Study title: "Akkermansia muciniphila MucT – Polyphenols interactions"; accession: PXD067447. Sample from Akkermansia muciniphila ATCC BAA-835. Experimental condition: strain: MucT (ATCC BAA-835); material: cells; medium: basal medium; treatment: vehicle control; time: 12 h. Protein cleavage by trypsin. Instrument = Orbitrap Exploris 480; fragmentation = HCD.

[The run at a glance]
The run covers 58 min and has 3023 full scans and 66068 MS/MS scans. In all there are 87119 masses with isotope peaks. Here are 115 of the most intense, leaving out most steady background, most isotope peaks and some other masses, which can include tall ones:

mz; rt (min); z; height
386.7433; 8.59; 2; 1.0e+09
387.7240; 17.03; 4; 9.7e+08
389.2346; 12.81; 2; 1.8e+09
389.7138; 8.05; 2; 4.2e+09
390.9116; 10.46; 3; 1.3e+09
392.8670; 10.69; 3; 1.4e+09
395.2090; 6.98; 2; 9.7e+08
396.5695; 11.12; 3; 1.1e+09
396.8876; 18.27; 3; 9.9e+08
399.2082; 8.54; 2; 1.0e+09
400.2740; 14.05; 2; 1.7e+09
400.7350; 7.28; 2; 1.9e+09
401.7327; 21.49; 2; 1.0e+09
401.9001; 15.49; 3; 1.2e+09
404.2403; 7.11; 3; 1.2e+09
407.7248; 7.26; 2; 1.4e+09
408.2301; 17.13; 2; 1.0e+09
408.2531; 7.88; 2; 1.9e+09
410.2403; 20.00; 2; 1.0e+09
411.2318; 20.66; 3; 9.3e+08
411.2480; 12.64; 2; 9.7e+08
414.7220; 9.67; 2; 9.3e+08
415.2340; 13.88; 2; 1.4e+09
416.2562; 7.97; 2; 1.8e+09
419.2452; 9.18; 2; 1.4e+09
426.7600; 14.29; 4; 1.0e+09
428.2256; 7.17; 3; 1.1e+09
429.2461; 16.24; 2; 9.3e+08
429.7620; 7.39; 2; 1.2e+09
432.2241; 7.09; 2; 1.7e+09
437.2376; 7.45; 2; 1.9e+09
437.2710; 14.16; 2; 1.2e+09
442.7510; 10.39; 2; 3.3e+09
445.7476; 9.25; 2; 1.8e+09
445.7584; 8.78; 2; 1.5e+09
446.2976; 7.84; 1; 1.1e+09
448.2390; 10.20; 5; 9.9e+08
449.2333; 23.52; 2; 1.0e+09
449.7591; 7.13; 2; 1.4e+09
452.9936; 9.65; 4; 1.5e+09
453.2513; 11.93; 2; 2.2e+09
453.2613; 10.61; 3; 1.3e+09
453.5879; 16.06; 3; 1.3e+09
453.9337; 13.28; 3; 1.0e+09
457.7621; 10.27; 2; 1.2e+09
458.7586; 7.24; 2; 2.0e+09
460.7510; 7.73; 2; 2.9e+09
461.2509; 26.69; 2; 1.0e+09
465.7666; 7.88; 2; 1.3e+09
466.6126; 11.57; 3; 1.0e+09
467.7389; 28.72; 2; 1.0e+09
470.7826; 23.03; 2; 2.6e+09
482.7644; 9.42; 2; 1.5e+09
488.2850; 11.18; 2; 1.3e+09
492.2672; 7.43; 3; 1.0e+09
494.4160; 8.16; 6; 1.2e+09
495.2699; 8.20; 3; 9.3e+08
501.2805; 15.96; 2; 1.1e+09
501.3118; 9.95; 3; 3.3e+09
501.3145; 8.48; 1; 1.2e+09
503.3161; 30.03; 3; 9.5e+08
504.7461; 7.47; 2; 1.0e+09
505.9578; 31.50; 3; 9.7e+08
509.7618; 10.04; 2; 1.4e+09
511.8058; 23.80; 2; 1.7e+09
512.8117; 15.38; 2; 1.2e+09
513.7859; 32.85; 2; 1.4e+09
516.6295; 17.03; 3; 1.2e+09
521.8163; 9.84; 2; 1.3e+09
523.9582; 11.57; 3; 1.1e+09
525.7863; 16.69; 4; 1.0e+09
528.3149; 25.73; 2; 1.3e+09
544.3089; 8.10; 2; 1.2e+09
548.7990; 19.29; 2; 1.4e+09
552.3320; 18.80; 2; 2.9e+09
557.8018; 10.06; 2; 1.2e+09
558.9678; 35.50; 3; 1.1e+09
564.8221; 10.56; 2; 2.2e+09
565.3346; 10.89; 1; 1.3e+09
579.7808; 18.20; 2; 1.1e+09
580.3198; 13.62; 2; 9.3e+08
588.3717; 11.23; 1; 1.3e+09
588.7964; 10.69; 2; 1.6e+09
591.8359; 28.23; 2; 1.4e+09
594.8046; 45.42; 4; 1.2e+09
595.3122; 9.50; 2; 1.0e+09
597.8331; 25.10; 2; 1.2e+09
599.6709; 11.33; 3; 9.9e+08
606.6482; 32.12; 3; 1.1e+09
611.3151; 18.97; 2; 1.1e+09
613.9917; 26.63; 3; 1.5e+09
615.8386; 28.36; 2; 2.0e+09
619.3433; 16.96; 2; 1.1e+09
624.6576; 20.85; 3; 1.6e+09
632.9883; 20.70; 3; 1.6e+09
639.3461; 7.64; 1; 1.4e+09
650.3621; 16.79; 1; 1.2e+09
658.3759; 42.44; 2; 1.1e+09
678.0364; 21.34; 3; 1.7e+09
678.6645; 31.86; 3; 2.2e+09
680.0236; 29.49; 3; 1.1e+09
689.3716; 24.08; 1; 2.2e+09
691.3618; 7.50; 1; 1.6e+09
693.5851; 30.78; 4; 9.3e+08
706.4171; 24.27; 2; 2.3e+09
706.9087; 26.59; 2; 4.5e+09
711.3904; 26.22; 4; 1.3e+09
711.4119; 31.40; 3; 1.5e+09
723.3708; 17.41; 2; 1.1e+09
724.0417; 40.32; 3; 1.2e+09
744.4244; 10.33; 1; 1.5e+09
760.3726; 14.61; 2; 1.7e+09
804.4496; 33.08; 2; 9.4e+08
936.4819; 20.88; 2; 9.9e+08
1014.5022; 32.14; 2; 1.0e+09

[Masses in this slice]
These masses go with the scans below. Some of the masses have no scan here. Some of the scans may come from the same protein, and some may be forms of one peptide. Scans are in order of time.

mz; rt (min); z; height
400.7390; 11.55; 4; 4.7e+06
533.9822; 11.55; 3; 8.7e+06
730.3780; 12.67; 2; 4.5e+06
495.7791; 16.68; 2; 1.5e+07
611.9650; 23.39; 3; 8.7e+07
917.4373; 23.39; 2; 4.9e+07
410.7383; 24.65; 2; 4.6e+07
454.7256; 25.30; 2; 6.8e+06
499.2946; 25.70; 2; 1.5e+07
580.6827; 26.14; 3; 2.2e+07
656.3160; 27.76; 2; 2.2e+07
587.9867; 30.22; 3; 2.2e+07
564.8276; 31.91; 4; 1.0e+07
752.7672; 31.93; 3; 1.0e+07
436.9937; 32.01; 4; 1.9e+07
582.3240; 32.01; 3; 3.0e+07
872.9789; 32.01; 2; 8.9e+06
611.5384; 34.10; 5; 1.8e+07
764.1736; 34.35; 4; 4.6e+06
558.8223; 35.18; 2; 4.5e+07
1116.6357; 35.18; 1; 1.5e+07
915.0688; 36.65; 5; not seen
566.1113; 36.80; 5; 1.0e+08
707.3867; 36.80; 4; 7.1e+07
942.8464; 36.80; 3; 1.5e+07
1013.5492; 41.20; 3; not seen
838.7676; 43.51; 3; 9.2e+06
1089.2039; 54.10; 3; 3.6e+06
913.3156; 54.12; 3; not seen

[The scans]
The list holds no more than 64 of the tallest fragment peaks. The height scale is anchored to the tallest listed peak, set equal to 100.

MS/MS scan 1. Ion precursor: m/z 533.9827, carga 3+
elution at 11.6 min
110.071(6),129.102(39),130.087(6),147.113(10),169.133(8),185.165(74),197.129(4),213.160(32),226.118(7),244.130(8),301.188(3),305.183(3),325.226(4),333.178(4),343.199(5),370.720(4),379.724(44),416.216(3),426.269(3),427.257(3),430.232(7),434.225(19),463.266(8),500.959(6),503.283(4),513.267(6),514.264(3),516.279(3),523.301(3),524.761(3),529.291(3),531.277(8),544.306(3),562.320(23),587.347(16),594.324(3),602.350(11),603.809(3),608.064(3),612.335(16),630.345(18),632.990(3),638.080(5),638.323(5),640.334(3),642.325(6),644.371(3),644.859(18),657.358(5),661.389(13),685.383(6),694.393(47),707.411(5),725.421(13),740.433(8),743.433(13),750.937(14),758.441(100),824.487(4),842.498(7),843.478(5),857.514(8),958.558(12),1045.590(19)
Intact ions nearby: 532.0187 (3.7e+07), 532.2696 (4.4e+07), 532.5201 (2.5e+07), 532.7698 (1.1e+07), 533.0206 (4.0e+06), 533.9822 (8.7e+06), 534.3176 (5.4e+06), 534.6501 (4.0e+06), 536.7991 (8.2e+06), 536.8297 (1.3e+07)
Fragment ions: {"y1 +K": 147.113, "y3 +GE": 333.178, "y4 +T": 434.225, "y5 +K": 562.320, "y6 +V": 661.389, "y7 +P": 758.441, "y7 2+": 379.724, "y8 +V": 857.514, "y9 +T": 958.558, "y10 +S": 1045.590, "y10 2+": 523.301, "y11 2+ +K": 587.347, "y12 2+ +D": 644.859, "y13 2+ +V": 694.393, "y13 3+": 463.266, "y14 2+ +I": 750.937, "y14 3+": 500.959, "b2 +VI": 213.160, "b4 +VD": 427.257, "b7 +KST": 743.433, "b8 +V": 842.498, "y1-H2O": 129.102, "y1-NH3": 130.087, "y4-H2O": 416.216, "y5-H2O": 544.306, "y7-H2O": 740.433, "y7-H2O 2+": 370.720, "y13-H2O 2+": 685.383, "b7-H2O": 725.421, "b8-H2O": 824.487, "a2": 185.165, "int. VP-CO": 169.133, "int. VP": 197.129, "int. DK": 244.130, "int. PVK": 325.226, "int. VDK": 343.199, "int. PVKT": 426.269, "int. VDKS": 430.232, "int. PVKTGE": 612.335}
Potential peptides: {"VIVDKSTVPVKTGEK": "near certain"}
Source protein: UDP-glucose 6-dehydrogenase (Amuc_1435, B2UKY4)

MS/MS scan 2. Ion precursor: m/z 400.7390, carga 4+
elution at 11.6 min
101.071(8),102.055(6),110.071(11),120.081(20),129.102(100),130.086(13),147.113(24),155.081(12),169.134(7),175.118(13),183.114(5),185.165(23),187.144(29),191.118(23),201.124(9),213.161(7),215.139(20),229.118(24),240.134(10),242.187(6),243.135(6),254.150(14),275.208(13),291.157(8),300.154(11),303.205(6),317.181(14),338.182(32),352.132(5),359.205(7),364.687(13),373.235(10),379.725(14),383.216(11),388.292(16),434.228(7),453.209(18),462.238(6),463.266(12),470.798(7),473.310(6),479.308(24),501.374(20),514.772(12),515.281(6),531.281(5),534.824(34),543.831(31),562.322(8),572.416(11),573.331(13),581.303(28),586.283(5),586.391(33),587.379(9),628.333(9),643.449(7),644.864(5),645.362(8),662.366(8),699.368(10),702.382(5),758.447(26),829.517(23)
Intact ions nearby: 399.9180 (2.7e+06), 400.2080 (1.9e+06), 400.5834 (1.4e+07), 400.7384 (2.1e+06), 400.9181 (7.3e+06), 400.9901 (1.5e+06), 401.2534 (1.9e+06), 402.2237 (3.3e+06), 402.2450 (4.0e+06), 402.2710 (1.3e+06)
The same neutral mass as scan 1, in a different charge state and at about the same time. Shared peaks include that scan's b2, y1, y4, y5, y7, y7 2+, y12 2+ and y13 3+.
Fragment ions: {"y1 +K": 147.113, "y4 +TGE": 434.228, "y5 +K": 562.322, "y7 +PV": 758.447, "y7 2+": 379.725, "y12 2+": 644.864, "y13 3+ +V": 463.266, "b2 +VI": 213.161, "y1-H2O": 129.102, "y1-NH3": 130.086, "a2": 185.165, "Imm-E": 102.055, "y12 2+ M+1": 645.362}
Potential peptides: {"VIVDKSTVPVKTGEK": "very likely"}
Source protein: UDP-glucose 6-dehydrogenase (Amuc_1435, B2UKY4)
Likely also present: IEKADAALLKK [z=3] - b2 243.135, y2 275.208, y3 388.292, y4 501.374, y5 572.416, b6 628.333, y6 643.449, b7 699.368, y8 829.517

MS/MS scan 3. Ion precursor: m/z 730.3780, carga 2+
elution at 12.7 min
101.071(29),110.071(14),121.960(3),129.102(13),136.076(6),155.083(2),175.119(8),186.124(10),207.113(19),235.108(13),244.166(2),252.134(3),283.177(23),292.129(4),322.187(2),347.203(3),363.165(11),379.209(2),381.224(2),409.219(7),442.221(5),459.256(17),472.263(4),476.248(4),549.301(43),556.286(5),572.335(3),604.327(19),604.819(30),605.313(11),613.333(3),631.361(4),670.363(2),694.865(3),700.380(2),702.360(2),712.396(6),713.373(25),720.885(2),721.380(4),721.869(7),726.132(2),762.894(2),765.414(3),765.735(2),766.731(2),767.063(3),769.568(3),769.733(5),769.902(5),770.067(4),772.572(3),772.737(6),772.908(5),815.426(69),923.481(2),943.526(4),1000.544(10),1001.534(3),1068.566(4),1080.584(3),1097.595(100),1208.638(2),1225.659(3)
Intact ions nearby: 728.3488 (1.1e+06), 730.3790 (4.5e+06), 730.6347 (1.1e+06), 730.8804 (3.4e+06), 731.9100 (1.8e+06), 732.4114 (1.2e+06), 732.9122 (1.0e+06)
Fragment ions: {"y1 +R": 175.119, "y3 +TA": 347.203, "y4 +E": 476.248, "y7 +PIE": 815.426, "y8 +K": 943.526, "y8 2+": 472.263, "y9 +G": 1000.544, "y10 +P": 1097.595, "y10 2+": 549.301, "y11 +Q": 1225.659, "y11 2+": 613.333, "y12 2+ +Y": 694.865, "b2 +AY": 235.108, "b3 +Q": 363.165, "y11-NH3": 1208.638, "y11-H2O 2+": 604.327, "y11-NH3 2+": 604.819, "a2": 207.113, "precursor-H2O 2+": 721.380, "precursor-NH3 2+": 721.869, "int. PG": 155.083, "int. GK": 186.124, "int. PGK": 283.177, "int. YQ": 292.129, "Imm-Q": 101.071, "Imm-Y": 136.076}
Potential peptides: {"AYQPGKPIEETAR": "near certain"}
Source protein: Histidinol-phosphate aminotransferase (hisC, B2UPR9)

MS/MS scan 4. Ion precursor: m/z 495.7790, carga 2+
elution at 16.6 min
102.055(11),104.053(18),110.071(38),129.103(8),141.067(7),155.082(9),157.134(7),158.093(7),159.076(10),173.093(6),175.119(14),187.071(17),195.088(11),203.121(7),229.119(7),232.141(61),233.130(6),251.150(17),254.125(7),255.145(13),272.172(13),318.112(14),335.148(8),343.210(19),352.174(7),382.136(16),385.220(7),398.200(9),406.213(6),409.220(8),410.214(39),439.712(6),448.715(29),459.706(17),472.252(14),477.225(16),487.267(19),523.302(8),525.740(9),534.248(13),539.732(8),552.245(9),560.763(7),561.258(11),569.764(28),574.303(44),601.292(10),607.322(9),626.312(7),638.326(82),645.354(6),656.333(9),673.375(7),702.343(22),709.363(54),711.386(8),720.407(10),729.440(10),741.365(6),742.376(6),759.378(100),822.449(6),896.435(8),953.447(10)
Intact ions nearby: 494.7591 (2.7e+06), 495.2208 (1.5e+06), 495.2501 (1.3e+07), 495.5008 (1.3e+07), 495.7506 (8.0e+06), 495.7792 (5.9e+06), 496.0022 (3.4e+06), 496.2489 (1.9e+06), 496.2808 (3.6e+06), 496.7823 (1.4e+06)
Fragment ions: {"y1 +R": 175.119, "y2 +G": 232.141, "y5 +IFD": 607.322, "y6 +I": 720.407, "y1-NH3": 158.093, "b2-NH3": 254.125, "b6-NH3": 742.376, "precursor-NH3 2+": 487.267}
Potential peptides: {"NRIIFDGR": "very likely"}
Source protein: UDP-glucose 6-dehydrogenase (Amuc_1435, B2UKY4)
Likely also present: EAARLDALANGHGTEEAPR [z=4] - y2 272.172, y3 343.210, y4 472.252, y5 601.292, b6 656.333, y6 702.343, y9 953.447

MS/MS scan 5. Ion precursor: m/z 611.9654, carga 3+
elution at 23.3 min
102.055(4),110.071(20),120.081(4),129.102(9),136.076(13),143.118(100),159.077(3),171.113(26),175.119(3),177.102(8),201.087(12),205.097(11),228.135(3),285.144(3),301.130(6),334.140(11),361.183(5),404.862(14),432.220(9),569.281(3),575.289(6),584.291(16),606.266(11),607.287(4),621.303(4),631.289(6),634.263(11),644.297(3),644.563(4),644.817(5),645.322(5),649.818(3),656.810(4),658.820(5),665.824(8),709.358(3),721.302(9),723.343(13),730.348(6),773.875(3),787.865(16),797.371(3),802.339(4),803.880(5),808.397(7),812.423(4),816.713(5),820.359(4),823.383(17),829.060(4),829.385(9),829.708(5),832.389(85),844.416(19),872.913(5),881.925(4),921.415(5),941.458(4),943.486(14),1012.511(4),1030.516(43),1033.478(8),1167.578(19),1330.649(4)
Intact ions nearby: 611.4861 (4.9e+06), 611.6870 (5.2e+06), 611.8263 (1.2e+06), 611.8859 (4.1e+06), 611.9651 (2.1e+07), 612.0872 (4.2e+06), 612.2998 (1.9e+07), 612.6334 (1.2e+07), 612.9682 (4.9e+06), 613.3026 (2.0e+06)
Fragment ions: {"y6": 631.289, "y8 +GR": 844.416, "y9 +V": 943.486, "y10 +S": 1030.516, "y11 +H": 1167.578, "y11 2+": 584.291, "y12 +Y": 1330.649, "y12 2+": 665.824, "y13 2+ +E": 730.348, "y14 2+ +F": 803.880, "y15 2+ +G": 832.389, "y16 2+ +V": 881.925, "b2 +AV": 171.113, "b3 +G": 228.135, "b15 2+": 808.397, "b16 2+ +E": 872.913, "y2-H2O": 201.087, "y10-H2O": 1012.511, "y11-H2O 2+": 575.289, "y15-H2O 2+": 823.383, "a2": 143.118, "int. GF-CO": 177.102, "int. GF": 205.097, "int. YH": 301.130, "int. GFE": 334.140, "Imm-E": 102.055, "Imm-H": 110.071, "Imm-F": 120.081, "Imm-Y": 136.076}
Potential peptides: {"AVGFEYHSVGRPSVEEA": "near certain"}
Source protein: UDP-glucose 6-dehydrogenase (Amuc_1435, B2UKY4)

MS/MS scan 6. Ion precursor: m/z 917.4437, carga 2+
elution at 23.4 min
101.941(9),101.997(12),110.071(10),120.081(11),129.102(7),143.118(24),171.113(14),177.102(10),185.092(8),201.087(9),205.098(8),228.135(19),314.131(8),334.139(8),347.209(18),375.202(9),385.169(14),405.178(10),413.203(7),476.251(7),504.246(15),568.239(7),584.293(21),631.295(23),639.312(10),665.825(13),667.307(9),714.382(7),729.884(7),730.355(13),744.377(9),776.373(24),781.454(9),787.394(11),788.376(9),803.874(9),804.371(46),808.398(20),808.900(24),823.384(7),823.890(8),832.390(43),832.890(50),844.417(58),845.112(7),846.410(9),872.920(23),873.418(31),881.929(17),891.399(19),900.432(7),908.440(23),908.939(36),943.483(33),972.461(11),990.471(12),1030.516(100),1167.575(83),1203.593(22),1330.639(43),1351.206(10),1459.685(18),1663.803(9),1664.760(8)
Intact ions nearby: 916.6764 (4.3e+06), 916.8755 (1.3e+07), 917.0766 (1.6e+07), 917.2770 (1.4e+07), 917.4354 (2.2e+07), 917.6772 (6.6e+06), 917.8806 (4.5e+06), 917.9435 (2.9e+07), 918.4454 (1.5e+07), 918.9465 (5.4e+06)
The same neutral mass as scan 5, at another charge and at about the same time. The peaks in common include scan 5's y10, y11, y11 2+, y12, y12 2+, y14 2+, y15 2+ and y16 2+.
Fragment ions: {"y6": 631.295, "y7 +R": 787.394, "y8 +G": 844.417, "y9 +V": 943.483, "y10 +S": 1030.516, "y11 +H": 1167.575, "y11 2+": 584.293, "y12 +Y": 1330.639, "y12 2+": 665.825, "y13 +E": 1459.685, "y14 2+ +F": 803.874, "y15 2+ +G": 832.390, "y16 2+ +V": 881.929, "b2 +AV": 171.113, "b3 +G": 228.135, "b4 +F": 375.202, "b5 +E": 504.246, "b6 +Y": 667.307, "b7 +H": 804.371, "b8 +S": 891.399, "b9 +V": 990.471, "b11 +GR": 1203.593, "b15 2+": 808.398, "b16 2+ +E": 872.920, "y2-H2O": 201.087, "y15-H2O 2+": 823.384, "y16-NH3 2+": 873.418, "b9-H2O": 972.461, "a2": 143.118, "a4": 347.209, "a5": 476.251, "a6": 639.312, "a7": 776.373, "precursor-H2O 2+": 908.440, "precursor-NH3 2+": 908.939, "int. GF-CO": 177.102, "int. PS": 185.092, "int. GF": 205.098, "int. GFE": 334.139, "int. PSVE": 413.203, "Imm-H": 110.071, "Imm-F": 120.081, "b15 2+ M+1": 808.900, "y15-H2O 2+ M+1": 823.890, "y15 2+ M+1": 832.890}
Potential peptides: {"AVGFEYHSVGRPSVEEA": "near certain"}
Source protein: UDP-glucose 6-dehydrogenase (Amuc_1435, B2UKY4)

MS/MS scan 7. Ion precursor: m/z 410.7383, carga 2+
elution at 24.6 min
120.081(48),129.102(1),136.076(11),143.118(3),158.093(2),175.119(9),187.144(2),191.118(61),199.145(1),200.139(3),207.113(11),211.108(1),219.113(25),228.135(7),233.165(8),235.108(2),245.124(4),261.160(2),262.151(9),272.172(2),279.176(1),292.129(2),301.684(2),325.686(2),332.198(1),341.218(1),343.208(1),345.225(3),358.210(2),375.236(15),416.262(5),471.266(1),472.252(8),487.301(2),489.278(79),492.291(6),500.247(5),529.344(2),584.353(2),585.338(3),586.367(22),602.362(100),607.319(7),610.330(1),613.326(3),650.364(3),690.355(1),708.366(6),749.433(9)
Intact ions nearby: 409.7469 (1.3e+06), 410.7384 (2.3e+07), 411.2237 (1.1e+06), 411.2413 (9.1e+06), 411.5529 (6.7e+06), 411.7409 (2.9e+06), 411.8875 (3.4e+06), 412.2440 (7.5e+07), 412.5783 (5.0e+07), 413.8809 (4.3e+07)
Fragment ions: {"y1 +R": 175.119, "y2 +S": 262.151, "y3 +I": 375.236, "y4 +N": 489.278, "y5 +I": 602.362, "y5 2+": 301.684, "y6 +F": 749.433, "b2 +AF": 219.113, "b3 +I": 332.198, "y1-NH3": 158.093, "y2-NH3": 245.124, "y3-NH3": 358.210, "y4-H2O": 471.266, "y4-NH3": 472.252, "y5-H2O": 584.353, "y5-NH3": 585.338, "a2": 191.118, "int. IN-CO": 200.139, "int. IN": 228.135, "int. FI-CO": 233.165, "int. FI": 261.160, "int. INI": 341.218, "Imm-F": 120.081}
Potential peptides: {"AFINISR": "very likely", "AFLNLSR": "long shot"}
Source protein: UDP-glucose 6-dehydrogenase (Amuc_1435, B2UKY4)

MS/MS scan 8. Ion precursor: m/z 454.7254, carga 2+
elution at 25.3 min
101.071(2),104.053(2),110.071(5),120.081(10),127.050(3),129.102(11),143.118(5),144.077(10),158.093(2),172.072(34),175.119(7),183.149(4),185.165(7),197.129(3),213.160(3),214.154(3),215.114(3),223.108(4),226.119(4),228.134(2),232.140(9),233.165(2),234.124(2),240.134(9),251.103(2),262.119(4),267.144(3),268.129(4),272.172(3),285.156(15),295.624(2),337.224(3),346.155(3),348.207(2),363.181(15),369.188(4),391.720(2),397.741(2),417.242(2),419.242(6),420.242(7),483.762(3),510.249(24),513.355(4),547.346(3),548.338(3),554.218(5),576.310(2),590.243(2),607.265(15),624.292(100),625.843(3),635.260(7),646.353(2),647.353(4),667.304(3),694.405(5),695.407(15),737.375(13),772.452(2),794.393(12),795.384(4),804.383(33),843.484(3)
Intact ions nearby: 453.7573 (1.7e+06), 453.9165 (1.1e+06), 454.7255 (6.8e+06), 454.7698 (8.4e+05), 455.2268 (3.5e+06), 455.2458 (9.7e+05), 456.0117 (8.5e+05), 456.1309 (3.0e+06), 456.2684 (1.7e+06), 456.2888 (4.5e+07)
Fragment ions: {"y1 +R": 175.119, "y2 +G": 232.140, "y3 +M": 363.181, "y4 +F": 510.249, "y5 +N": 624.292, "y6 +I": 737.375, "y6 2+": 369.188, "y7 +G": 794.393, "b2 +NG": 172.072, "b3 +I": 285.156, "y1-NH3": 158.093, "y2-NH3": 215.114, "y3-NH3": 346.155, "y5-NH3": 607.265, "b3-H2O": 267.144, "b3-NH3": 268.129, "a2": 144.077, "int. IN": 228.134, "int. NF-CO": 234.124, "int. NF": 262.119, "Imm-M": 104.053, "Imm-F": 120.081}
Potential peptides: {"NGINFMGR": "near certain"}
Source protein: 3-dehydroquinate synthase (Amuc_0671, B2UPX3)

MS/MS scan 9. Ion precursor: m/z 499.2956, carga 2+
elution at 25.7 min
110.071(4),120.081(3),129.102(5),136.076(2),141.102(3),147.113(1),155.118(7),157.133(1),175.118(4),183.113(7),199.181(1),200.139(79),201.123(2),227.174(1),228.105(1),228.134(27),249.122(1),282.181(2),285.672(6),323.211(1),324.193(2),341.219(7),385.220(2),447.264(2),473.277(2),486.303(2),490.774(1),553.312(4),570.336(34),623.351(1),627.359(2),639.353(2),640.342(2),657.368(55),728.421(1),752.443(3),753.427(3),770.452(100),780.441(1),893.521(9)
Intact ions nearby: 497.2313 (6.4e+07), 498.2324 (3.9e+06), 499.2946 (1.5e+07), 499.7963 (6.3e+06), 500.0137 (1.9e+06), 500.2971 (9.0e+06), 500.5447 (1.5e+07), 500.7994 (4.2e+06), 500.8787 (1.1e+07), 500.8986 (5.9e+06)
Fragment ions: {"y1 +R": 175.118, "y5": 570.336, "y5 2+": 285.672, "y6 +S": 657.368, "y7 +L": 770.452, "b2 +NI": 228.134, "b3 +L": 341.219, "y3-NH3": 385.220, "y5-NH3": 553.312, "y6-H2O": 639.353, "y6-NH3": 640.342, "y7-H2O": 752.443, "y7-NH3": 753.427, "b3-H2O": 323.211, "b3-NH3": 324.193, "a2": 200.139, "int. LS-H2O": 183.113, "int. IL-CO": 199.181, "int. LS": 201.123, "int. IL": 227.174}
Potential peptides: {"NILSPANLR": "toss-up", "NILSPANIR": "toss-up"}
Source protein: UDP-glucose 6-dehydrogenase (Amuc_1435, B2UKY4)

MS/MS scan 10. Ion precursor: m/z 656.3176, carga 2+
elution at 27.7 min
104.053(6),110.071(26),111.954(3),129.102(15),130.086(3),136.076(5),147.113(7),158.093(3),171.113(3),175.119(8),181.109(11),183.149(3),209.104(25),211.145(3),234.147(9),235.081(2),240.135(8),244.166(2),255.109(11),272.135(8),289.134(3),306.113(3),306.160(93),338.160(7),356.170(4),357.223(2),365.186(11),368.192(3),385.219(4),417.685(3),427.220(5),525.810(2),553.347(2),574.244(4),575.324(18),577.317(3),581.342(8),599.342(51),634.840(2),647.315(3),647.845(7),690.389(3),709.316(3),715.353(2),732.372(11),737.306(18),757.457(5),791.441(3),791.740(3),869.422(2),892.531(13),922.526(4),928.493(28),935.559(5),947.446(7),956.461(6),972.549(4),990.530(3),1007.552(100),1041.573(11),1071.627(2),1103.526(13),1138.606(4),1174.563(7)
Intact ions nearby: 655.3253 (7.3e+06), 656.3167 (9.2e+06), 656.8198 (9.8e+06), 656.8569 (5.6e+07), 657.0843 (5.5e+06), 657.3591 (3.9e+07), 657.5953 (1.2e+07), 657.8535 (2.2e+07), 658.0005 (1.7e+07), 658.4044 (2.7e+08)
Fragment ions: {"y1 +K": 147.113, "y2 +S": 234.147, "y3 +M": 365.186, "y5 +PI": 575.324, "y7 +MY": 869.422, "y8 +S": 956.461, "y9 +F": 1103.526, "y10 +A": 1174.563, "b2 +HA": 209.104, "b3 +F": 356.170, "b5 +SM": 574.244, "b6 +Y": 737.306, "b7 2+ +P": 417.685, "b8 +I": 947.446, "y1-H2O": 129.102, "y1-NH3": 130.086, "b3-H2O": 338.160, "a2": 181.109, "a6": 709.316, "precursor-H2O 2+": 647.315, "Imm-M": 104.053, "Imm-H": 110.071, "Imm-Y": 136.076}
Potential peptides: {"HAFSMYPIMSK": "near certain"}
Source protein: Histidinol-phosphate aminotransferase (hisC, B2UPR9)
Likely also present: DRIPVPTIDMR [z=2] - y1 175.119, b2 272.135, y2 306.160, b3 385.219, b5 581.342, y6 732.372, b8 892.531, y8 928.493, b9 1007.552, y9 1041.573

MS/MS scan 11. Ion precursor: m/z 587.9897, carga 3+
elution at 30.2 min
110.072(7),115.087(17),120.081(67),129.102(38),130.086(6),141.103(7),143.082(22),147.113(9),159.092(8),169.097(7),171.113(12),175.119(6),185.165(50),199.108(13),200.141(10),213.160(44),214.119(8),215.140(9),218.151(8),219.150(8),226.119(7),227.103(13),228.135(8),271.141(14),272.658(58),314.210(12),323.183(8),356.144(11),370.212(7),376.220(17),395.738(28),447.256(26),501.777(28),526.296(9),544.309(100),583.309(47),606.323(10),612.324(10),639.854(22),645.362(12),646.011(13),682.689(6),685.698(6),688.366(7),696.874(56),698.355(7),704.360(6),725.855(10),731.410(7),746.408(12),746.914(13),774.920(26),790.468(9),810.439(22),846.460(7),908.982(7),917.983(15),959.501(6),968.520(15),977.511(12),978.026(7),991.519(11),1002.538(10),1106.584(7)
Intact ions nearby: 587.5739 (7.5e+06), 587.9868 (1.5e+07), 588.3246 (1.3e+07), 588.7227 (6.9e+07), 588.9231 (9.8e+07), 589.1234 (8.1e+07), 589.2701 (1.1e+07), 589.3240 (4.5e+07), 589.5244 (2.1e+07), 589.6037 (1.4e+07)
Fragment ions: {"y1 +R": 175.119, "y7": 790.468, "y7 2+": 395.738, "y9 2+ +PD": 501.777, "y10 2+ +Y": 583.309, "y11 2+ +I": 639.854, "y12 2+ +N": 696.874, "y13 2+ +V": 746.408, "y14 2+ +G": 774.920, "y15 2+ +A": 810.439, "b2 +AA": 143.082, "b3 +A": 214.119, "b4 +G": 271.141, "b5 +V": 370.212, "y12-NH3 2+": 688.366, "a2": 115.087, "int. AGV": 228.135, "Imm-F": 120.081, "y13 2+ M+1": 746.914}
Potential peptides: {"AAAGVNIYPDGAAFRLR": "very likely"}
Source protein: Histidinol-phosphate aminotransferase (hisC, B2UPR9)
Likely also present: VLTPEEAASLIKHGHHIGLSGFTPAGTAK [z=5] - y1 147.113, b2 213.160, y2 218.151, b3 314.210, y4 376.220, y5 447.256, y6 544.309, y7 645.362, y12 1106.584

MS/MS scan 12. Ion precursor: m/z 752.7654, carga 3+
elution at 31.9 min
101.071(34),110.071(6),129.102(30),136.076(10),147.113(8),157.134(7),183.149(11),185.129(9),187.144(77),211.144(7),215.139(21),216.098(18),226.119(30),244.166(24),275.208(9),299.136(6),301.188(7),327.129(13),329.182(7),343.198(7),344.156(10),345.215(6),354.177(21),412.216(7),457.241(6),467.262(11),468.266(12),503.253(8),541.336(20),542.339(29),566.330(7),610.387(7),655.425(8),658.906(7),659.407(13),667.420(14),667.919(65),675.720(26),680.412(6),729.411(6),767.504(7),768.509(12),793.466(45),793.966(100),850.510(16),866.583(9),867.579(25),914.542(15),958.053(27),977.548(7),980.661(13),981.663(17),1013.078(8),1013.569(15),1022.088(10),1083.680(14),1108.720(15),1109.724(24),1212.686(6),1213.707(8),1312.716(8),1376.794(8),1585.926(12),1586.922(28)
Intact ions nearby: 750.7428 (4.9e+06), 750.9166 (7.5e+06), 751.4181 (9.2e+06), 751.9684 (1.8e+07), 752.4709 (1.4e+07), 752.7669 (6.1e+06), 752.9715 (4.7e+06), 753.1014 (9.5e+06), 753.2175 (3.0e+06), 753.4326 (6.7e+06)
Fragment ions: {"y1 +K": 147.113, "y2 +K": 275.208, "y9": 1083.680, "y9 2+": 542.339, "y13": 1585.926, "y13 2+": 793.466, "b2 +TL": 215.139, "b3 +Q": 343.198, "y1-H2O": 129.102, "y18-NH3 2+": 1013.078, "b4-H2O": 412.216, "a2": 187.144, "int. SGA": 216.098, "int. LQS": 329.182, "int. QSGA": 344.156, "int. PIYE": 503.253, "Imm-Q": 101.071, "Imm-Y": 136.076}
Potential peptides: {"TLQSGAIPIYEPKLEELVKK": "very likely"}
Source protein: UDP-glucose 6-dehydrogenase (Amuc_1435, B2UKY4)

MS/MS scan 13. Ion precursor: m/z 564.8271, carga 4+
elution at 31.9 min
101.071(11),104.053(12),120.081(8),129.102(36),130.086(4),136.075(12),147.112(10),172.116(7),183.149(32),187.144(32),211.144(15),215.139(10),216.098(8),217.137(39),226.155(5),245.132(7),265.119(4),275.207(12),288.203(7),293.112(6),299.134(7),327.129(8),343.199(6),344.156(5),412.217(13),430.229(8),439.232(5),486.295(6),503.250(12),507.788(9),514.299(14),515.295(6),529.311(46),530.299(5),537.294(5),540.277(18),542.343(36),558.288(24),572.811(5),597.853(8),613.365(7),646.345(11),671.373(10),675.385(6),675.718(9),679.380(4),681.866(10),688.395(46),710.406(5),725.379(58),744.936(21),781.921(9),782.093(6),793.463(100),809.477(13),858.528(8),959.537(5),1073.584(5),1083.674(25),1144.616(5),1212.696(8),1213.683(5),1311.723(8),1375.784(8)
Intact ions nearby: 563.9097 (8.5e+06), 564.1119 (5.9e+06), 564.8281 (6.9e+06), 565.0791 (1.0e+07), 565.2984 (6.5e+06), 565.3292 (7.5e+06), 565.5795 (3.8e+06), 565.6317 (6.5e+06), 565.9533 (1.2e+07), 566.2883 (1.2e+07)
Same neutral mass as scan 12, at another charge and at about the same time. Recurring here: that scan's b2, b3, y1, y2, y9, y9 2+ and y13 2+.
Fragment ions: {"y1 +K": 147.112, "y2 +K": 275.207, "y7": 858.528, "y9 +PK": 1083.674, "y9 2+": 542.343, "y11 +YE": 1375.784, "y11 2+": 688.395, "y12 2+ +I": 744.936, "y13 2+ +P": 793.463, "y13 3+": 529.311, "b2 +TL": 215.139, "b3 +Q": 343.199, "b4 +S": 430.229, "b6 +GA": 558.288, "b7 +I": 671.373, "y1-H2O": 129.102, "y1-NH3": 130.086, "y10-H2O 2+": 597.853, "b4-H2O": 412.217, "b6-H2O": 540.277, "a2": 187.144, "int. IP-CO": 183.149, "int. IP": 211.144, "int. QS": 216.098, "int. PK": 226.155, "int. YE-CO": 265.119, "int. YE": 293.112, "int. QSGA": 344.156, "int. PIYE": 503.250, "int. PKLEEL": 710.406, "Imm-Q": 101.071, "Imm-Y": 136.075}
Potential peptides: {"TLQSGAIPIYEPKLEELVKK": "near certain"}
Source protein: UDP-glucose 6-dehydrogenase (Amuc_1435, B2UKY4)

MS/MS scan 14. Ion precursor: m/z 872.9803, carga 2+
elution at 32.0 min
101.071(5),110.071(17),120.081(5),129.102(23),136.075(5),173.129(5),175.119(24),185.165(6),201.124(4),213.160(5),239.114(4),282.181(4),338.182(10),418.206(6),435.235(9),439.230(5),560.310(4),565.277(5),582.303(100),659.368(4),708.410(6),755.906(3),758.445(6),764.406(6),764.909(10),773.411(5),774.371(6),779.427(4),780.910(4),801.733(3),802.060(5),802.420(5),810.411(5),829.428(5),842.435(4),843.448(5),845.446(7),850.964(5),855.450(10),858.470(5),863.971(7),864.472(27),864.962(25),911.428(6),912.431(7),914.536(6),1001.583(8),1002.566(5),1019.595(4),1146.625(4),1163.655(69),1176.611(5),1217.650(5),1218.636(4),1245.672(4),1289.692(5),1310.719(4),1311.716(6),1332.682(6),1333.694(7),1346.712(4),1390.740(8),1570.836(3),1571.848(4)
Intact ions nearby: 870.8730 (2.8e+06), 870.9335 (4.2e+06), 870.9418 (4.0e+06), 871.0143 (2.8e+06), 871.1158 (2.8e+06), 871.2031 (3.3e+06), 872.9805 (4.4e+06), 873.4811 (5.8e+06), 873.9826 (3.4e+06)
Fragment ions: {"y1 +R": 175.119, "y3 +PY": 435.235, "y4 +F": 582.303, "y6 +LD": 810.411, "b2 +SL": 201.124, "b3 +H": 338.182, "b4 +T": 439.230, "b10": 1163.655, "b11 +F": 1310.719, "b13 +PY": 1570.836, "y3-NH3": 418.206, "y4-NH3": 565.277, "y9-NH3": 1176.611, "y10-NH3": 1289.692, "y12-NH3 2+": 764.406, "b10-NH3": 1146.625, "b12-NH3": 1390.740, "a2": 173.129, "precursor-H2O 2+": 863.971, "precursor-NH3 2+": 864.472, "int. HT": 239.114, "Imm-H": 110.071, "Imm-F": 120.081, "Imm-Y": 136.075, "y12-NH3 2+ M+1": 764.909, "b11 M+1": 1311.716, "b13 M+1": 1571.848}
Potential peptides: {"SLHTLNIRLDFPYR": "near certain"}
Source protein: 3-dehydroquinate synthase (Amuc_0671, B2UPX3)

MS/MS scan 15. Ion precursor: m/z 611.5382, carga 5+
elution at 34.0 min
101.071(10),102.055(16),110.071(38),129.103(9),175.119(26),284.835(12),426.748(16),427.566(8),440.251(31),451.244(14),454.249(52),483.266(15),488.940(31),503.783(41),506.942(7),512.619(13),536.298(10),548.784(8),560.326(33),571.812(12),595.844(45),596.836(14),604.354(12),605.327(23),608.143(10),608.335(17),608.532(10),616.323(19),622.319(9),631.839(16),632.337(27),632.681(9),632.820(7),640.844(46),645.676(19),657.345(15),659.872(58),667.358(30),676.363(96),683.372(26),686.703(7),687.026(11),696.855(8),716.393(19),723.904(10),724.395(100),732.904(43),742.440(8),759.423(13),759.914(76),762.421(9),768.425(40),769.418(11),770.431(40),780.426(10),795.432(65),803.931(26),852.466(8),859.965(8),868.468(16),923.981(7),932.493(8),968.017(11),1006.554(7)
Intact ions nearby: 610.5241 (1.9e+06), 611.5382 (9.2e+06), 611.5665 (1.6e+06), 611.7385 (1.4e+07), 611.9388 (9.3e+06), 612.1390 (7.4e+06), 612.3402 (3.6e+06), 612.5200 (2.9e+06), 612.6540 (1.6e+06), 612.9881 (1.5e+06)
Fragment ions: {"y1 +R": 175.119, "y6 2+": 426.748, "y6 3+": 284.835, "y8 2+ +ED": 548.784, "y9 2+ +L": 605.327, "y10 2+ +A": 640.844, "y10 3+": 427.566, "y11 2+ +A": 676.363, "y11 3+": 451.244, "y12 2+ +L": 732.904, "y12 3+": 488.940, "y13 2+ +A": 768.425, "y13 3+": 512.619, "y14 3+ +A": 536.298, "y15 2+ +E": 868.468, "y16 2+ +Q": 932.493, "y17 2+ +A": 968.017, "y17 3+": 645.676, "y18 3+ +L": 683.372, "y19 3+ +V": 716.393, "b6": 657.345, "b7 +L": 770.431, "b8 2+ +H": 454.249, "b9 +V": 1006.554, "b9 2+": 503.783, "b10 2+ +L": 560.326, "b11 2+ +A": 595.844, "b12 2+ +Q": 659.872, "b12 3+": 440.251, "b13 2+ +E": 724.395, "b13 3+": 483.266, "b14 2+ +A": 759.914, "b14 3+": 506.942, "b15 2+ +A": 795.432, "y10-H2O 2+": 631.839, "y10-NH3 2+": 632.337, "y11-H2O 2+": 667.358, "y12-H2O 2+": 723.904, "y13-H2O 2+": 759.423, "y16-NH3 2+": 923.981, "a7": 742.440, "Imm-Q": 101.071, "Imm-E": 102.055, "Imm-H": 110.071}
Potential peptides: {"ARAPFNLHVLAQEAALAALEDREHVRR": "near certain"}
Source protein: Histidinol-phosphate aminotransferase (hisC, B2UPR9)

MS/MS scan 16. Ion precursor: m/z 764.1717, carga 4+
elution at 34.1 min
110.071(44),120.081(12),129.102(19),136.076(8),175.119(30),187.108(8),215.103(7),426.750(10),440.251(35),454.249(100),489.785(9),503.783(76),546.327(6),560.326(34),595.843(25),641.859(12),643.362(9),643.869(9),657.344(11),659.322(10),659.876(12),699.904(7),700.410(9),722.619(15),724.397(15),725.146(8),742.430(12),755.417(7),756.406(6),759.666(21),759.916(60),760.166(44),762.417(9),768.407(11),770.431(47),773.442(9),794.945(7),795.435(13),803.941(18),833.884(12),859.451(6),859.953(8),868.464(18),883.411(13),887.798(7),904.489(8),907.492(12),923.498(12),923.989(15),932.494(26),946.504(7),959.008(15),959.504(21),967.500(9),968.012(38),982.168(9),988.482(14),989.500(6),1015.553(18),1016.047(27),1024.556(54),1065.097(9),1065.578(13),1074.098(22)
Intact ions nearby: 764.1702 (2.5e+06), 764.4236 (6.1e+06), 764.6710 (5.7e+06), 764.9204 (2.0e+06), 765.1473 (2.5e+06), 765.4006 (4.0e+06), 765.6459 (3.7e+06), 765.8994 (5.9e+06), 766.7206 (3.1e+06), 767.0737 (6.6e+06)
The same neutral mass as scan 15, in a different charge state and at about the same time. The peaks in common include scan 15's b13 2+, b14 2+, b15 2+, y1, y6 2+, y15 2+, y16 2+ and y17 2+.
Fragment ions: {"y1 +R": 175.119, "y6 2+": 426.750, "y14 2+": 803.941, "y15 2+ +E": 868.464, "y16 2+ +Q": 932.494, "y17 2+ +A": 968.012, "y18 2+ +L": 1024.556, "y19 2+ +V": 1074.098, "b6": 657.344, "b7 +L": 770.431, "b8 +H": 907.492, "b8 2+": 454.249, "b9 2+ +V": 503.783, "b10 2+ +L": 560.326, "b11 2+ +A": 595.843, "b12 2+ +Q": 659.876, "b12 3+": 440.251, "b13 2+ +E": 724.397, "b14 2+ +A": 759.916, "b15 2+ +A": 795.435, "y14-H2O 2+": 794.945, "y15-H2O 2+": 859.451, "y15-NH3 2+": 859.953, "y16-NH3 2+": 923.989, "y17-H2O 2+": 959.008, "y17-NH3 2+": 959.504, "y18-H2O 2+": 1015.553, "y18-NH3 2+": 1016.047, "y19-NH3 2+": 1065.578, "precursor-H2O 4+": 759.666, "Imm-H": 110.071, "Imm-F": 120.081}
Potential peptides: {"ARAPFNLHVLAQEAALAALEDREHVRR": "near certain"}
Source protein: Histidinol-phosphate aminotransferase (hisC, B2UPR9)

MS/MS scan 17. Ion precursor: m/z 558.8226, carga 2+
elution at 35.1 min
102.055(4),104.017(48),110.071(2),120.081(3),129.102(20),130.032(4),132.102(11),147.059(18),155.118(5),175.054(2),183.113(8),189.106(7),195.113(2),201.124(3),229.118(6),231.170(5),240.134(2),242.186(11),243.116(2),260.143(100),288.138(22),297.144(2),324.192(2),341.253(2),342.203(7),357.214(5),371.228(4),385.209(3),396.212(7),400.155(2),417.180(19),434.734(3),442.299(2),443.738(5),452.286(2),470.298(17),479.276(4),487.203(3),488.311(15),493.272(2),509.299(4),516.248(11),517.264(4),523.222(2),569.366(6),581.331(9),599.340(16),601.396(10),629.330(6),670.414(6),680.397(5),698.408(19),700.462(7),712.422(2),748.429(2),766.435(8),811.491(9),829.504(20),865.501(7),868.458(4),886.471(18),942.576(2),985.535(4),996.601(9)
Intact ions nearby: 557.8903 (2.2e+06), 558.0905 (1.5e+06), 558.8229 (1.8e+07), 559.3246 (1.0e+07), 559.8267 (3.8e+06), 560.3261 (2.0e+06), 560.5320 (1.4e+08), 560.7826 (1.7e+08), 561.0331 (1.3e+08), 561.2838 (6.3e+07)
Fragment ions: {"y1 +L": 132.102, "y2 +V": 231.170, "y4 +KE": 488.311, "y5 +L": 601.396, "y6 +V": 700.462, "y7 +E": 829.504, "y8 +I": 942.576, "b2 +C[+71.0371]I": 288.138, "b3 +E": 417.180, "b4 +V": 516.248, "b5 +L": 629.330, "b7 +KE": 886.471, "b7 2+": 443.738, "b8 +V": 985.535, "b8 2+": 493.272, "y3-H2O": 342.203, "y4-H2O": 470.298, "y7-H2O": 811.491, "b7-H2O": 868.458, "b7-H2O 2+": 434.734, "a1": 147.059, "a2": 260.143, "int. EV-CO": 201.124, "int. EV": 229.118, "int. LK": 242.186, "int. VLK": 341.253, "int. KEV": 357.214, "int. LKE": 371.228, "Imm-E": 102.055}
Potential peptides: {"C[+71.0371]IEVLKEVL": "very likely"}
Source protein: Histidinol-phosphate aminotransferase (hisC, B2UPR9)

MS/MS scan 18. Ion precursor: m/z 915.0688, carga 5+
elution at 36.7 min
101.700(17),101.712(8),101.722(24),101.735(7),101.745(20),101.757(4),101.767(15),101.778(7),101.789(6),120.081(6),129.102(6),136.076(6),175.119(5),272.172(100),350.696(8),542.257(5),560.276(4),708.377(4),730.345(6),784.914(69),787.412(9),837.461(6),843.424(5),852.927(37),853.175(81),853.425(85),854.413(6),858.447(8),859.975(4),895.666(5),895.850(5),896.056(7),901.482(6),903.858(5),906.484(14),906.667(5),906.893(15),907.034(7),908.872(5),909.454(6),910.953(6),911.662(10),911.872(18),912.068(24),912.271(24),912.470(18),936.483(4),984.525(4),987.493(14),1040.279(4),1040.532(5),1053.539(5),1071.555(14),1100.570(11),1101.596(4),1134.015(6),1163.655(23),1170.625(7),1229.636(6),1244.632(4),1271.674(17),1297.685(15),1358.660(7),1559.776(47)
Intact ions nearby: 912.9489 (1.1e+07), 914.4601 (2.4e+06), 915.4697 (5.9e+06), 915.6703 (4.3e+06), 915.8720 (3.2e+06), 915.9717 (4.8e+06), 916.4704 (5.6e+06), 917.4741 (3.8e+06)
Fragment ions: {"y1 +R": 175.119, "y6 2+": 350.696, "y13 2+": 708.377, "b10": 1163.655, "precursor-NH3 5+": 911.662, "Imm-F": 120.081, "Imm-Y": 136.076}
Potential peptides: {"SLHTLNIRLDFPYRTGFTHGAFRPENDALASLMEQRPGSR": "toss-up"}
Source protein: 3-dehydroquinate synthase (Amuc_0671, B2UPX3), if the peptide is right
Likely also present: FDPTVTVSFHLTVDPR [z=2] - y2 272.172, y7 837.461, y8 984.525, y9 1071.555, y10 1170.625, b11 1244.632, y11 1271.674, b14 1559.776

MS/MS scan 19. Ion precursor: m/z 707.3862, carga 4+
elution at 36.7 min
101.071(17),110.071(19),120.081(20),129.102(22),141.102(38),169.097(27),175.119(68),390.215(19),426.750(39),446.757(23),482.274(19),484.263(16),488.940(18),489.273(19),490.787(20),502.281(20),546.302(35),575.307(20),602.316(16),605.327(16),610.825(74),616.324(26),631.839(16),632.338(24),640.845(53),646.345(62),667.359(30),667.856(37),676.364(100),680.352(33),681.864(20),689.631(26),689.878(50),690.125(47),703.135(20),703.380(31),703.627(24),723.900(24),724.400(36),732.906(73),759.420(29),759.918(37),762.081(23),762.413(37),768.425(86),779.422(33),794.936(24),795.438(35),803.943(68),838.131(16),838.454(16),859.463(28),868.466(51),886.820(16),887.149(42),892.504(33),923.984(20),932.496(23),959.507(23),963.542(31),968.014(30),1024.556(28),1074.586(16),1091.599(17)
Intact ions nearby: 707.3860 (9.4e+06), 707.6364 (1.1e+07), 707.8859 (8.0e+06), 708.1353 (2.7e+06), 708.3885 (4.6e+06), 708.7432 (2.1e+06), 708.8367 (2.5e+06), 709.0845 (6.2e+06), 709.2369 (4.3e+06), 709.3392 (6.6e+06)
Relative to scan 15, this peptide measures about 227.14 Da lighter. The peaks in common include that scan's y10 2+, y11 2+, y12 2+, y12 3+, y13 2+, y15 2+, y16 2+ and y17 2+. Moved by the same mass, divided by the ion's charge: scan 15's b9 to 779.422 (b7 here), b9 2+ to 390.215 (b7 2+ here), b10 2+ to 446.757 (b8 2+ here), b11 2+ to 482.274 (b9 2+ here), b12 2+ to 546.302 (b10 2+ here).
Fragment ions: {"y1 +R": 175.119, "y6 2+": 426.750, "y7 2+ +D": 484.263, "y9 2+ +LE": 605.327, "y10 2+ +A": 640.845, "y11 2+ +A": 676.364, "y12 2+ +L": 732.906, "y12 3+": 488.940, "y13 2+ +A": 768.425, "y14 2+ +A": 803.943, "y15 2+ +E": 868.466, "y16 2+ +Q": 932.496, "y17 2+ +A": 968.014, "y18 2+ +L": 1024.556, "y20 3+ +HV": 762.081, "y23 3+ +FNL": 886.820, "b2 +AP": 169.097, "b6": 680.352, "b7 +V": 779.422, "b7 2+": 390.215, "b8 +L": 892.504, "b8 2+": 446.757, "b9 +A": 963.542, "b9 2+": 482.274, "b10 +Q": 1091.599, "b10 2+": 546.302, "b11 2+ +E": 610.825, "b12 2+ +A": 646.345, "b13 2+ +A": 681.864, "y10-H2O 2+": 631.839, "y10-NH3 2+": 632.338, "y11-H2O 2+": 667.359, "y11-NH3 2+": 667.856, "y12-H2O 2+": 723.900, "y13-H2O 2+": 759.420, "y13-NH3 2+": 759.918, "y14-H2O 2+": 794.936, "y14-NH3 2+": 795.438, "y15-H2O 2+": 859.463, "y16-NH3 2+": 923.984, "y17-NH3 2+": 959.507, "b11-NH3 2+": 602.316, "a2": 141.102, "Imm-Q": 101.071, "Imm-H": 110.071, "Imm-F": 120.081, "y12 3+ M+1": 489.273, "y12-H2O 2+ M+1": 724.400, "y20 3+ M+1": 762.413, "y23 3+ M+1": 887.149}
Potential peptides: {"APFNLHVLAQEAALAALEDREHVRR": "near certain"}
Source protein: Histidinol-phosphate aminotransferase (hisC, B2UPR9)

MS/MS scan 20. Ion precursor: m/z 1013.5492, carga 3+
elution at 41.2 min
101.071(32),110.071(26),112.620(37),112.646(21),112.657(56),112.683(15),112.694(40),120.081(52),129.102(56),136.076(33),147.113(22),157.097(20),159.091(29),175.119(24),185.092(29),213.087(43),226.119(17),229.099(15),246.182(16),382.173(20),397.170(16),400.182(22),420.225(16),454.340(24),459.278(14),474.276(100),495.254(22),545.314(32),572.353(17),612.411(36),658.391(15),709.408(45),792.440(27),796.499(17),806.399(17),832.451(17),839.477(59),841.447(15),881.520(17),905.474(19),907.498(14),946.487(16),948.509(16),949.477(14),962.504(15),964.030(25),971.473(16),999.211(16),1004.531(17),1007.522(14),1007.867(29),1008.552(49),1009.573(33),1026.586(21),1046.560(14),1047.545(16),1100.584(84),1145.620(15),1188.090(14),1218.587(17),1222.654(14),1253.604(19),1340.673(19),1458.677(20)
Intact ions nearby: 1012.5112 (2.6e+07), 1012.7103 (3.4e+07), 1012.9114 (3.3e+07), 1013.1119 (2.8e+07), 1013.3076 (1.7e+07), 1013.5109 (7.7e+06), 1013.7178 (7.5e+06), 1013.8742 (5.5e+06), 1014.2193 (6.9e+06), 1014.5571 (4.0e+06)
Fragment ions: {"y1 +R": 175.119, "y14 2+": 792.440, "y20 2+": 1100.584, "b2 +GV": 157.097, "b8": 839.477, "a2": 129.102, "precursor-NH3 3+": 1007.867, "Imm-Q": 101.071, "Imm-Y": 136.076, "Imm-W": 159.091}
Potential peptides: {"GVIVRAQDGYGLPEWIRISIGTPAENAR": "toss-up"}
Source protein: Histidinol-phosphate aminotransferase (hisC, B2UPR9), if the peptide is right
Likely also present: SPQSLYSEEIATMEGGHEELYNQNDAEGFIHLNGLR [z=4] - b2 185.092, b4 400.182, y5 572.353, y6 709.408, y9 1026.586

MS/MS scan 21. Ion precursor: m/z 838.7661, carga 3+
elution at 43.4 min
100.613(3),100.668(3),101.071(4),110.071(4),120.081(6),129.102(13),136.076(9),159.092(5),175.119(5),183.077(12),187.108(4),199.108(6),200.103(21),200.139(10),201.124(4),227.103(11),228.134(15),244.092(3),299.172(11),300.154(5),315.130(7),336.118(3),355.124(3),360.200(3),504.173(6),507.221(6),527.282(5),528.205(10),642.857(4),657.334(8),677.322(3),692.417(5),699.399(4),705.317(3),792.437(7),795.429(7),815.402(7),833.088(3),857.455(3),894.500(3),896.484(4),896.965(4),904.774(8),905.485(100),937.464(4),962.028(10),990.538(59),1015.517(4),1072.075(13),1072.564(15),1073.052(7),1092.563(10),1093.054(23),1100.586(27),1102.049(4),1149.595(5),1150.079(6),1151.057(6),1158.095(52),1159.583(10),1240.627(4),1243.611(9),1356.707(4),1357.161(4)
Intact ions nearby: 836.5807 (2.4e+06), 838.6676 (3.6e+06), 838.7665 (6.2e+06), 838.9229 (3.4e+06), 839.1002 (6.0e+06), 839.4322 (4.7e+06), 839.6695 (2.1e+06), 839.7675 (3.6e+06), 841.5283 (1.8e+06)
Fragment ions: {"y1 +R": 175.119, "y3 +NA": 360.200, "y6 +PAE": 657.334, "y8 +GT": 815.402, "y10 +SI": 1015.517, "y12 2+ +RI": 642.857, "y13 2+ +I": 699.399, "y14 2+ +W": 792.437, "y16 2+ +PE": 905.485, "y17 2+ +L": 962.028, "y18 2+ +G": 990.538, "y19 2+ +Y": 1072.075, "y20 2+ +G": 1100.586, "y21 2+ +D": 1158.095, "b2 +AQ": 200.103, "b3 +D": 315.130, "b7": 705.317, "y16-H2O 2+": 896.484, "y16-NH3 2+": 896.965, "b2-NH3": 183.077, "b4-NH3": 355.124, "a7": 677.322, "precursor-NH3 3+": 833.088, "int. TP": 199.108, "int. IS": 201.124, "int. PE": 227.103, "int. QD": 244.092, "int. DGY": 336.118, "Imm-Q": 101.071, "Imm-Y": 136.076, "Imm-W": 159.092}
Potential peptides: {"AQDGYGLPEWIRISIGTPAENAR": "near certain"}
Source protein: Histidinol-phosphate aminotransferase (hisC, B2UPR9)

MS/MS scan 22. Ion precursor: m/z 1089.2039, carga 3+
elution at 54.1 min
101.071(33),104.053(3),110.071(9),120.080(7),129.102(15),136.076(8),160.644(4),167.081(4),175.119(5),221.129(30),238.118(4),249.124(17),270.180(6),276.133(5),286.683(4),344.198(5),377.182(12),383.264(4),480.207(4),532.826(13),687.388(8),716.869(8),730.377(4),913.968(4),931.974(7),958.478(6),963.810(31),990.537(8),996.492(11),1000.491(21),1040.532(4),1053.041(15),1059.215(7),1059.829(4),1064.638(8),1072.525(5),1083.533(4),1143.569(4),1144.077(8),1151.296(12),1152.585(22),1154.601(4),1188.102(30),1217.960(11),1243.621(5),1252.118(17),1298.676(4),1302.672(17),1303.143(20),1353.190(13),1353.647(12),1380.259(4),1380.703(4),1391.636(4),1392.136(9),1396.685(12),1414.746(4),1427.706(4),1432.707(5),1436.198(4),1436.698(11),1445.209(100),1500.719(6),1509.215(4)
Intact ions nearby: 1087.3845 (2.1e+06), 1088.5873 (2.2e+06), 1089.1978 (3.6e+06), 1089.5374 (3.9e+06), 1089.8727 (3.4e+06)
Fragment ions: {"y1 +R": 175.119, "y4 2+ +RQL": 286.683, "y5 +D": 687.388, "y5 2+": 344.198, "y12": 1432.707, "y12 2+": 716.869, "y16 2+": 931.974, "y17 2+ +E": 996.492, "y18 2+ +L": 1053.041, "y20 2+ +QA": 1152.585, "y21 2+ +A": 1188.102, "y22 2+ +Q": 1252.118, "y23 2+ +T": 1302.672, "y24 2+ +T": 1353.190, "y25 2+ +S": 1396.685, "y26 2+ +P": 1445.209, "y26 3+": 963.810, "b2 +TF": 249.124, "b3 +Q": 377.182, "y20-H2O 2+": 1143.569, "y20-NH3 2+": 1144.077, "y22-NH3 2+": 1243.621, "y26-H2O 2+": 1436.198, "y26-NH3 2+": 1436.698, "y27-NH3 2+": 1500.719, "b10-H2O": 1072.525, "a2": 221.129, "precursor-NH3 3+": 1083.533, "int. FQ": 276.133, "Imm-Q": 101.071, "Imm-M": 104.053, "Imm-F": 120.080}
Potential peptides: {"TFQPSTTQAQALETLTDSMAEVLDDRQLR": "near certain"}
Source protein: Putative PTS IIA-like nitrogen-regulatory protein PtsN (Amuc_2048, B2UP87)

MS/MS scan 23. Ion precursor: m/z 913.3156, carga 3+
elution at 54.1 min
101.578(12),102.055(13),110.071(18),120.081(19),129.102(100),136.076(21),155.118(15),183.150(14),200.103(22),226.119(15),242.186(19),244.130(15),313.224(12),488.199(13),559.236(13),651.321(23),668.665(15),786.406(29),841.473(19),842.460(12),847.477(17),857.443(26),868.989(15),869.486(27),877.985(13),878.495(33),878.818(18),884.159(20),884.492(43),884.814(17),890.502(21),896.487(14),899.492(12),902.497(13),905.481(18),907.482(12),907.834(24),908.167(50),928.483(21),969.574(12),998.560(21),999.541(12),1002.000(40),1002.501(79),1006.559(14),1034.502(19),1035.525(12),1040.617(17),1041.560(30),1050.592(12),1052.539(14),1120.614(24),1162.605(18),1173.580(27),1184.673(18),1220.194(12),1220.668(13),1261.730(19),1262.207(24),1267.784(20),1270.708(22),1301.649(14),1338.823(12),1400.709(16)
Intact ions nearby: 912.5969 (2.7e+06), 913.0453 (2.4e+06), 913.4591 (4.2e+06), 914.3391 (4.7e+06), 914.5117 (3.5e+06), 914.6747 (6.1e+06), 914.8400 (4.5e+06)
Fragment ions: no ion series assigned
Potential peptides: none found

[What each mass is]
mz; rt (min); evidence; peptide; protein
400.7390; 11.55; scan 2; VIVDKSTVPVKTGEK; UDP-glucose 6-dehydrogenase (B2UKY4)
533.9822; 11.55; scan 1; VIVDKSTVPVKTGEK; UDP-glucose 6-dehydrogenase (B2UKY4)
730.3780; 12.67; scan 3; AYQPGKPIEETAR; hisC
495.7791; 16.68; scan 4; NRIIFDGR; UDP-glucose 6-dehydrogenase (B2UKY4)
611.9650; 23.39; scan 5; AVGFEYHSVGRPSVEEA; UDP-glucose 6-dehydrogenase (B2UKY4)
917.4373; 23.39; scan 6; AVGFEYHSVGRPSVEEA; UDP-glucose 6-dehydrogenase (B2UKY4)
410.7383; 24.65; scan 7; AFINISR; UDP-glucose 6-dehydrogenase (B2UKY4)
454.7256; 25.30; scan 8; NGINFMGR; 3-dehydroquinate synthase (B2UPX3)
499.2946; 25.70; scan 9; NILSPANLR (I or L uncertain); UDP-glucose 6-dehydrogenase (B2UKY4)
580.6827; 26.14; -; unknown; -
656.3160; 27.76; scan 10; HAFSMYPIMSK; hisC
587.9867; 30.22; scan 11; AAAGVNIYPDGAAFRLR; hisC
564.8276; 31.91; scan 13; TLQSGAIPIYEPKLEELVKK; UDP-glucose 6-dehydrogenase (B2UKY4)
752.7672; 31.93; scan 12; TLQSGAIPIYEPKLEELVKK; UDP-glucose 6-dehydrogenase (B2UKY4)
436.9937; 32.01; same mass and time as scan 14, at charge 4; SLHTLNIRLDFPYR; 3-dehydroquinate synthase (B2UPX3)
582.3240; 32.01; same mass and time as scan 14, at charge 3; SLHTLNIRLDFPYR; 3-dehydroquinate synthase (B2UPX3)
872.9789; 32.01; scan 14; SLHTLNIRLDFPYR; 3-dehydroquinate synthase (B2UPX3)
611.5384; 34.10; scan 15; ARAPFNLHVLAQEAALAALEDREHVRR; hisC
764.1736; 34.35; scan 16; ARAPFNLHVLAQEAALAALEDREHVRR; hisC
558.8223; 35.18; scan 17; C[+71.0371]IEVLKEVL; hisC
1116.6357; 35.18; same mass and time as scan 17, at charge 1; C[+71.0371]IEVLKEVL; hisC
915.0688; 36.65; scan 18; SLHTLNIRLDFPYRTGFTHGAFRPENDALASLMEQRPGSR (uncertain); 3-dehydroquinate synthase (B2UPX3), if the peptide is right
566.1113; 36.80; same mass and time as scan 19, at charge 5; APFNLHVLAQEAALAALEDREHVRR; hisC
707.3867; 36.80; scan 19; APFNLHVLAQEAALAALEDREHVRR; hisC
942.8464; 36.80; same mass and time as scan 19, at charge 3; APFNLHVLAQEAALAALEDREHVRR; hisC
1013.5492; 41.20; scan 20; GVIVRAQDGYGLPEWIRISIGTPAENAR (uncertain); hisC, if the peptide is right
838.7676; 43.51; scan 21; AQDGYGLPEWIRISIGTPAENAR; hisC
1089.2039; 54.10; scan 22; TFQPSTTQAQALETLTDSMAEVLDDRQLR; Putative PTS IIA-like nitrogen-regulatory protein PtsN (B2UP87)
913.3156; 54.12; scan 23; unknown; -

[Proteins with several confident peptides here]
- Scans 1, 2, 4, 5, 6, 7, 9, 12 and 13: 6 peptides of UDP-glucose 6-dehydrogenase (Amuc_1435, B2UKY4). These scans cover residues 38-57, 118-132, 270-276 and 407-440 of its 440 residues.
- Scans 3, 10, 11, 15, 16, 17, 19 and 21: 7 peptides of Histidinol-phosphate aminotransferase (hisC, B2UPR9). These scans cover residues 16-28, 60-76, 119-129, 252-278 and 332-363 of its 363 residues. Scan 20 may belong here too.
- Scans 8 and 14: 2 peptides of 3-dehydroquinate synthase (Amuc_0671, B2UPX3). These scans cover residues 2-15 and 155-162 of its 387 residues. Scan 18 may belong here too.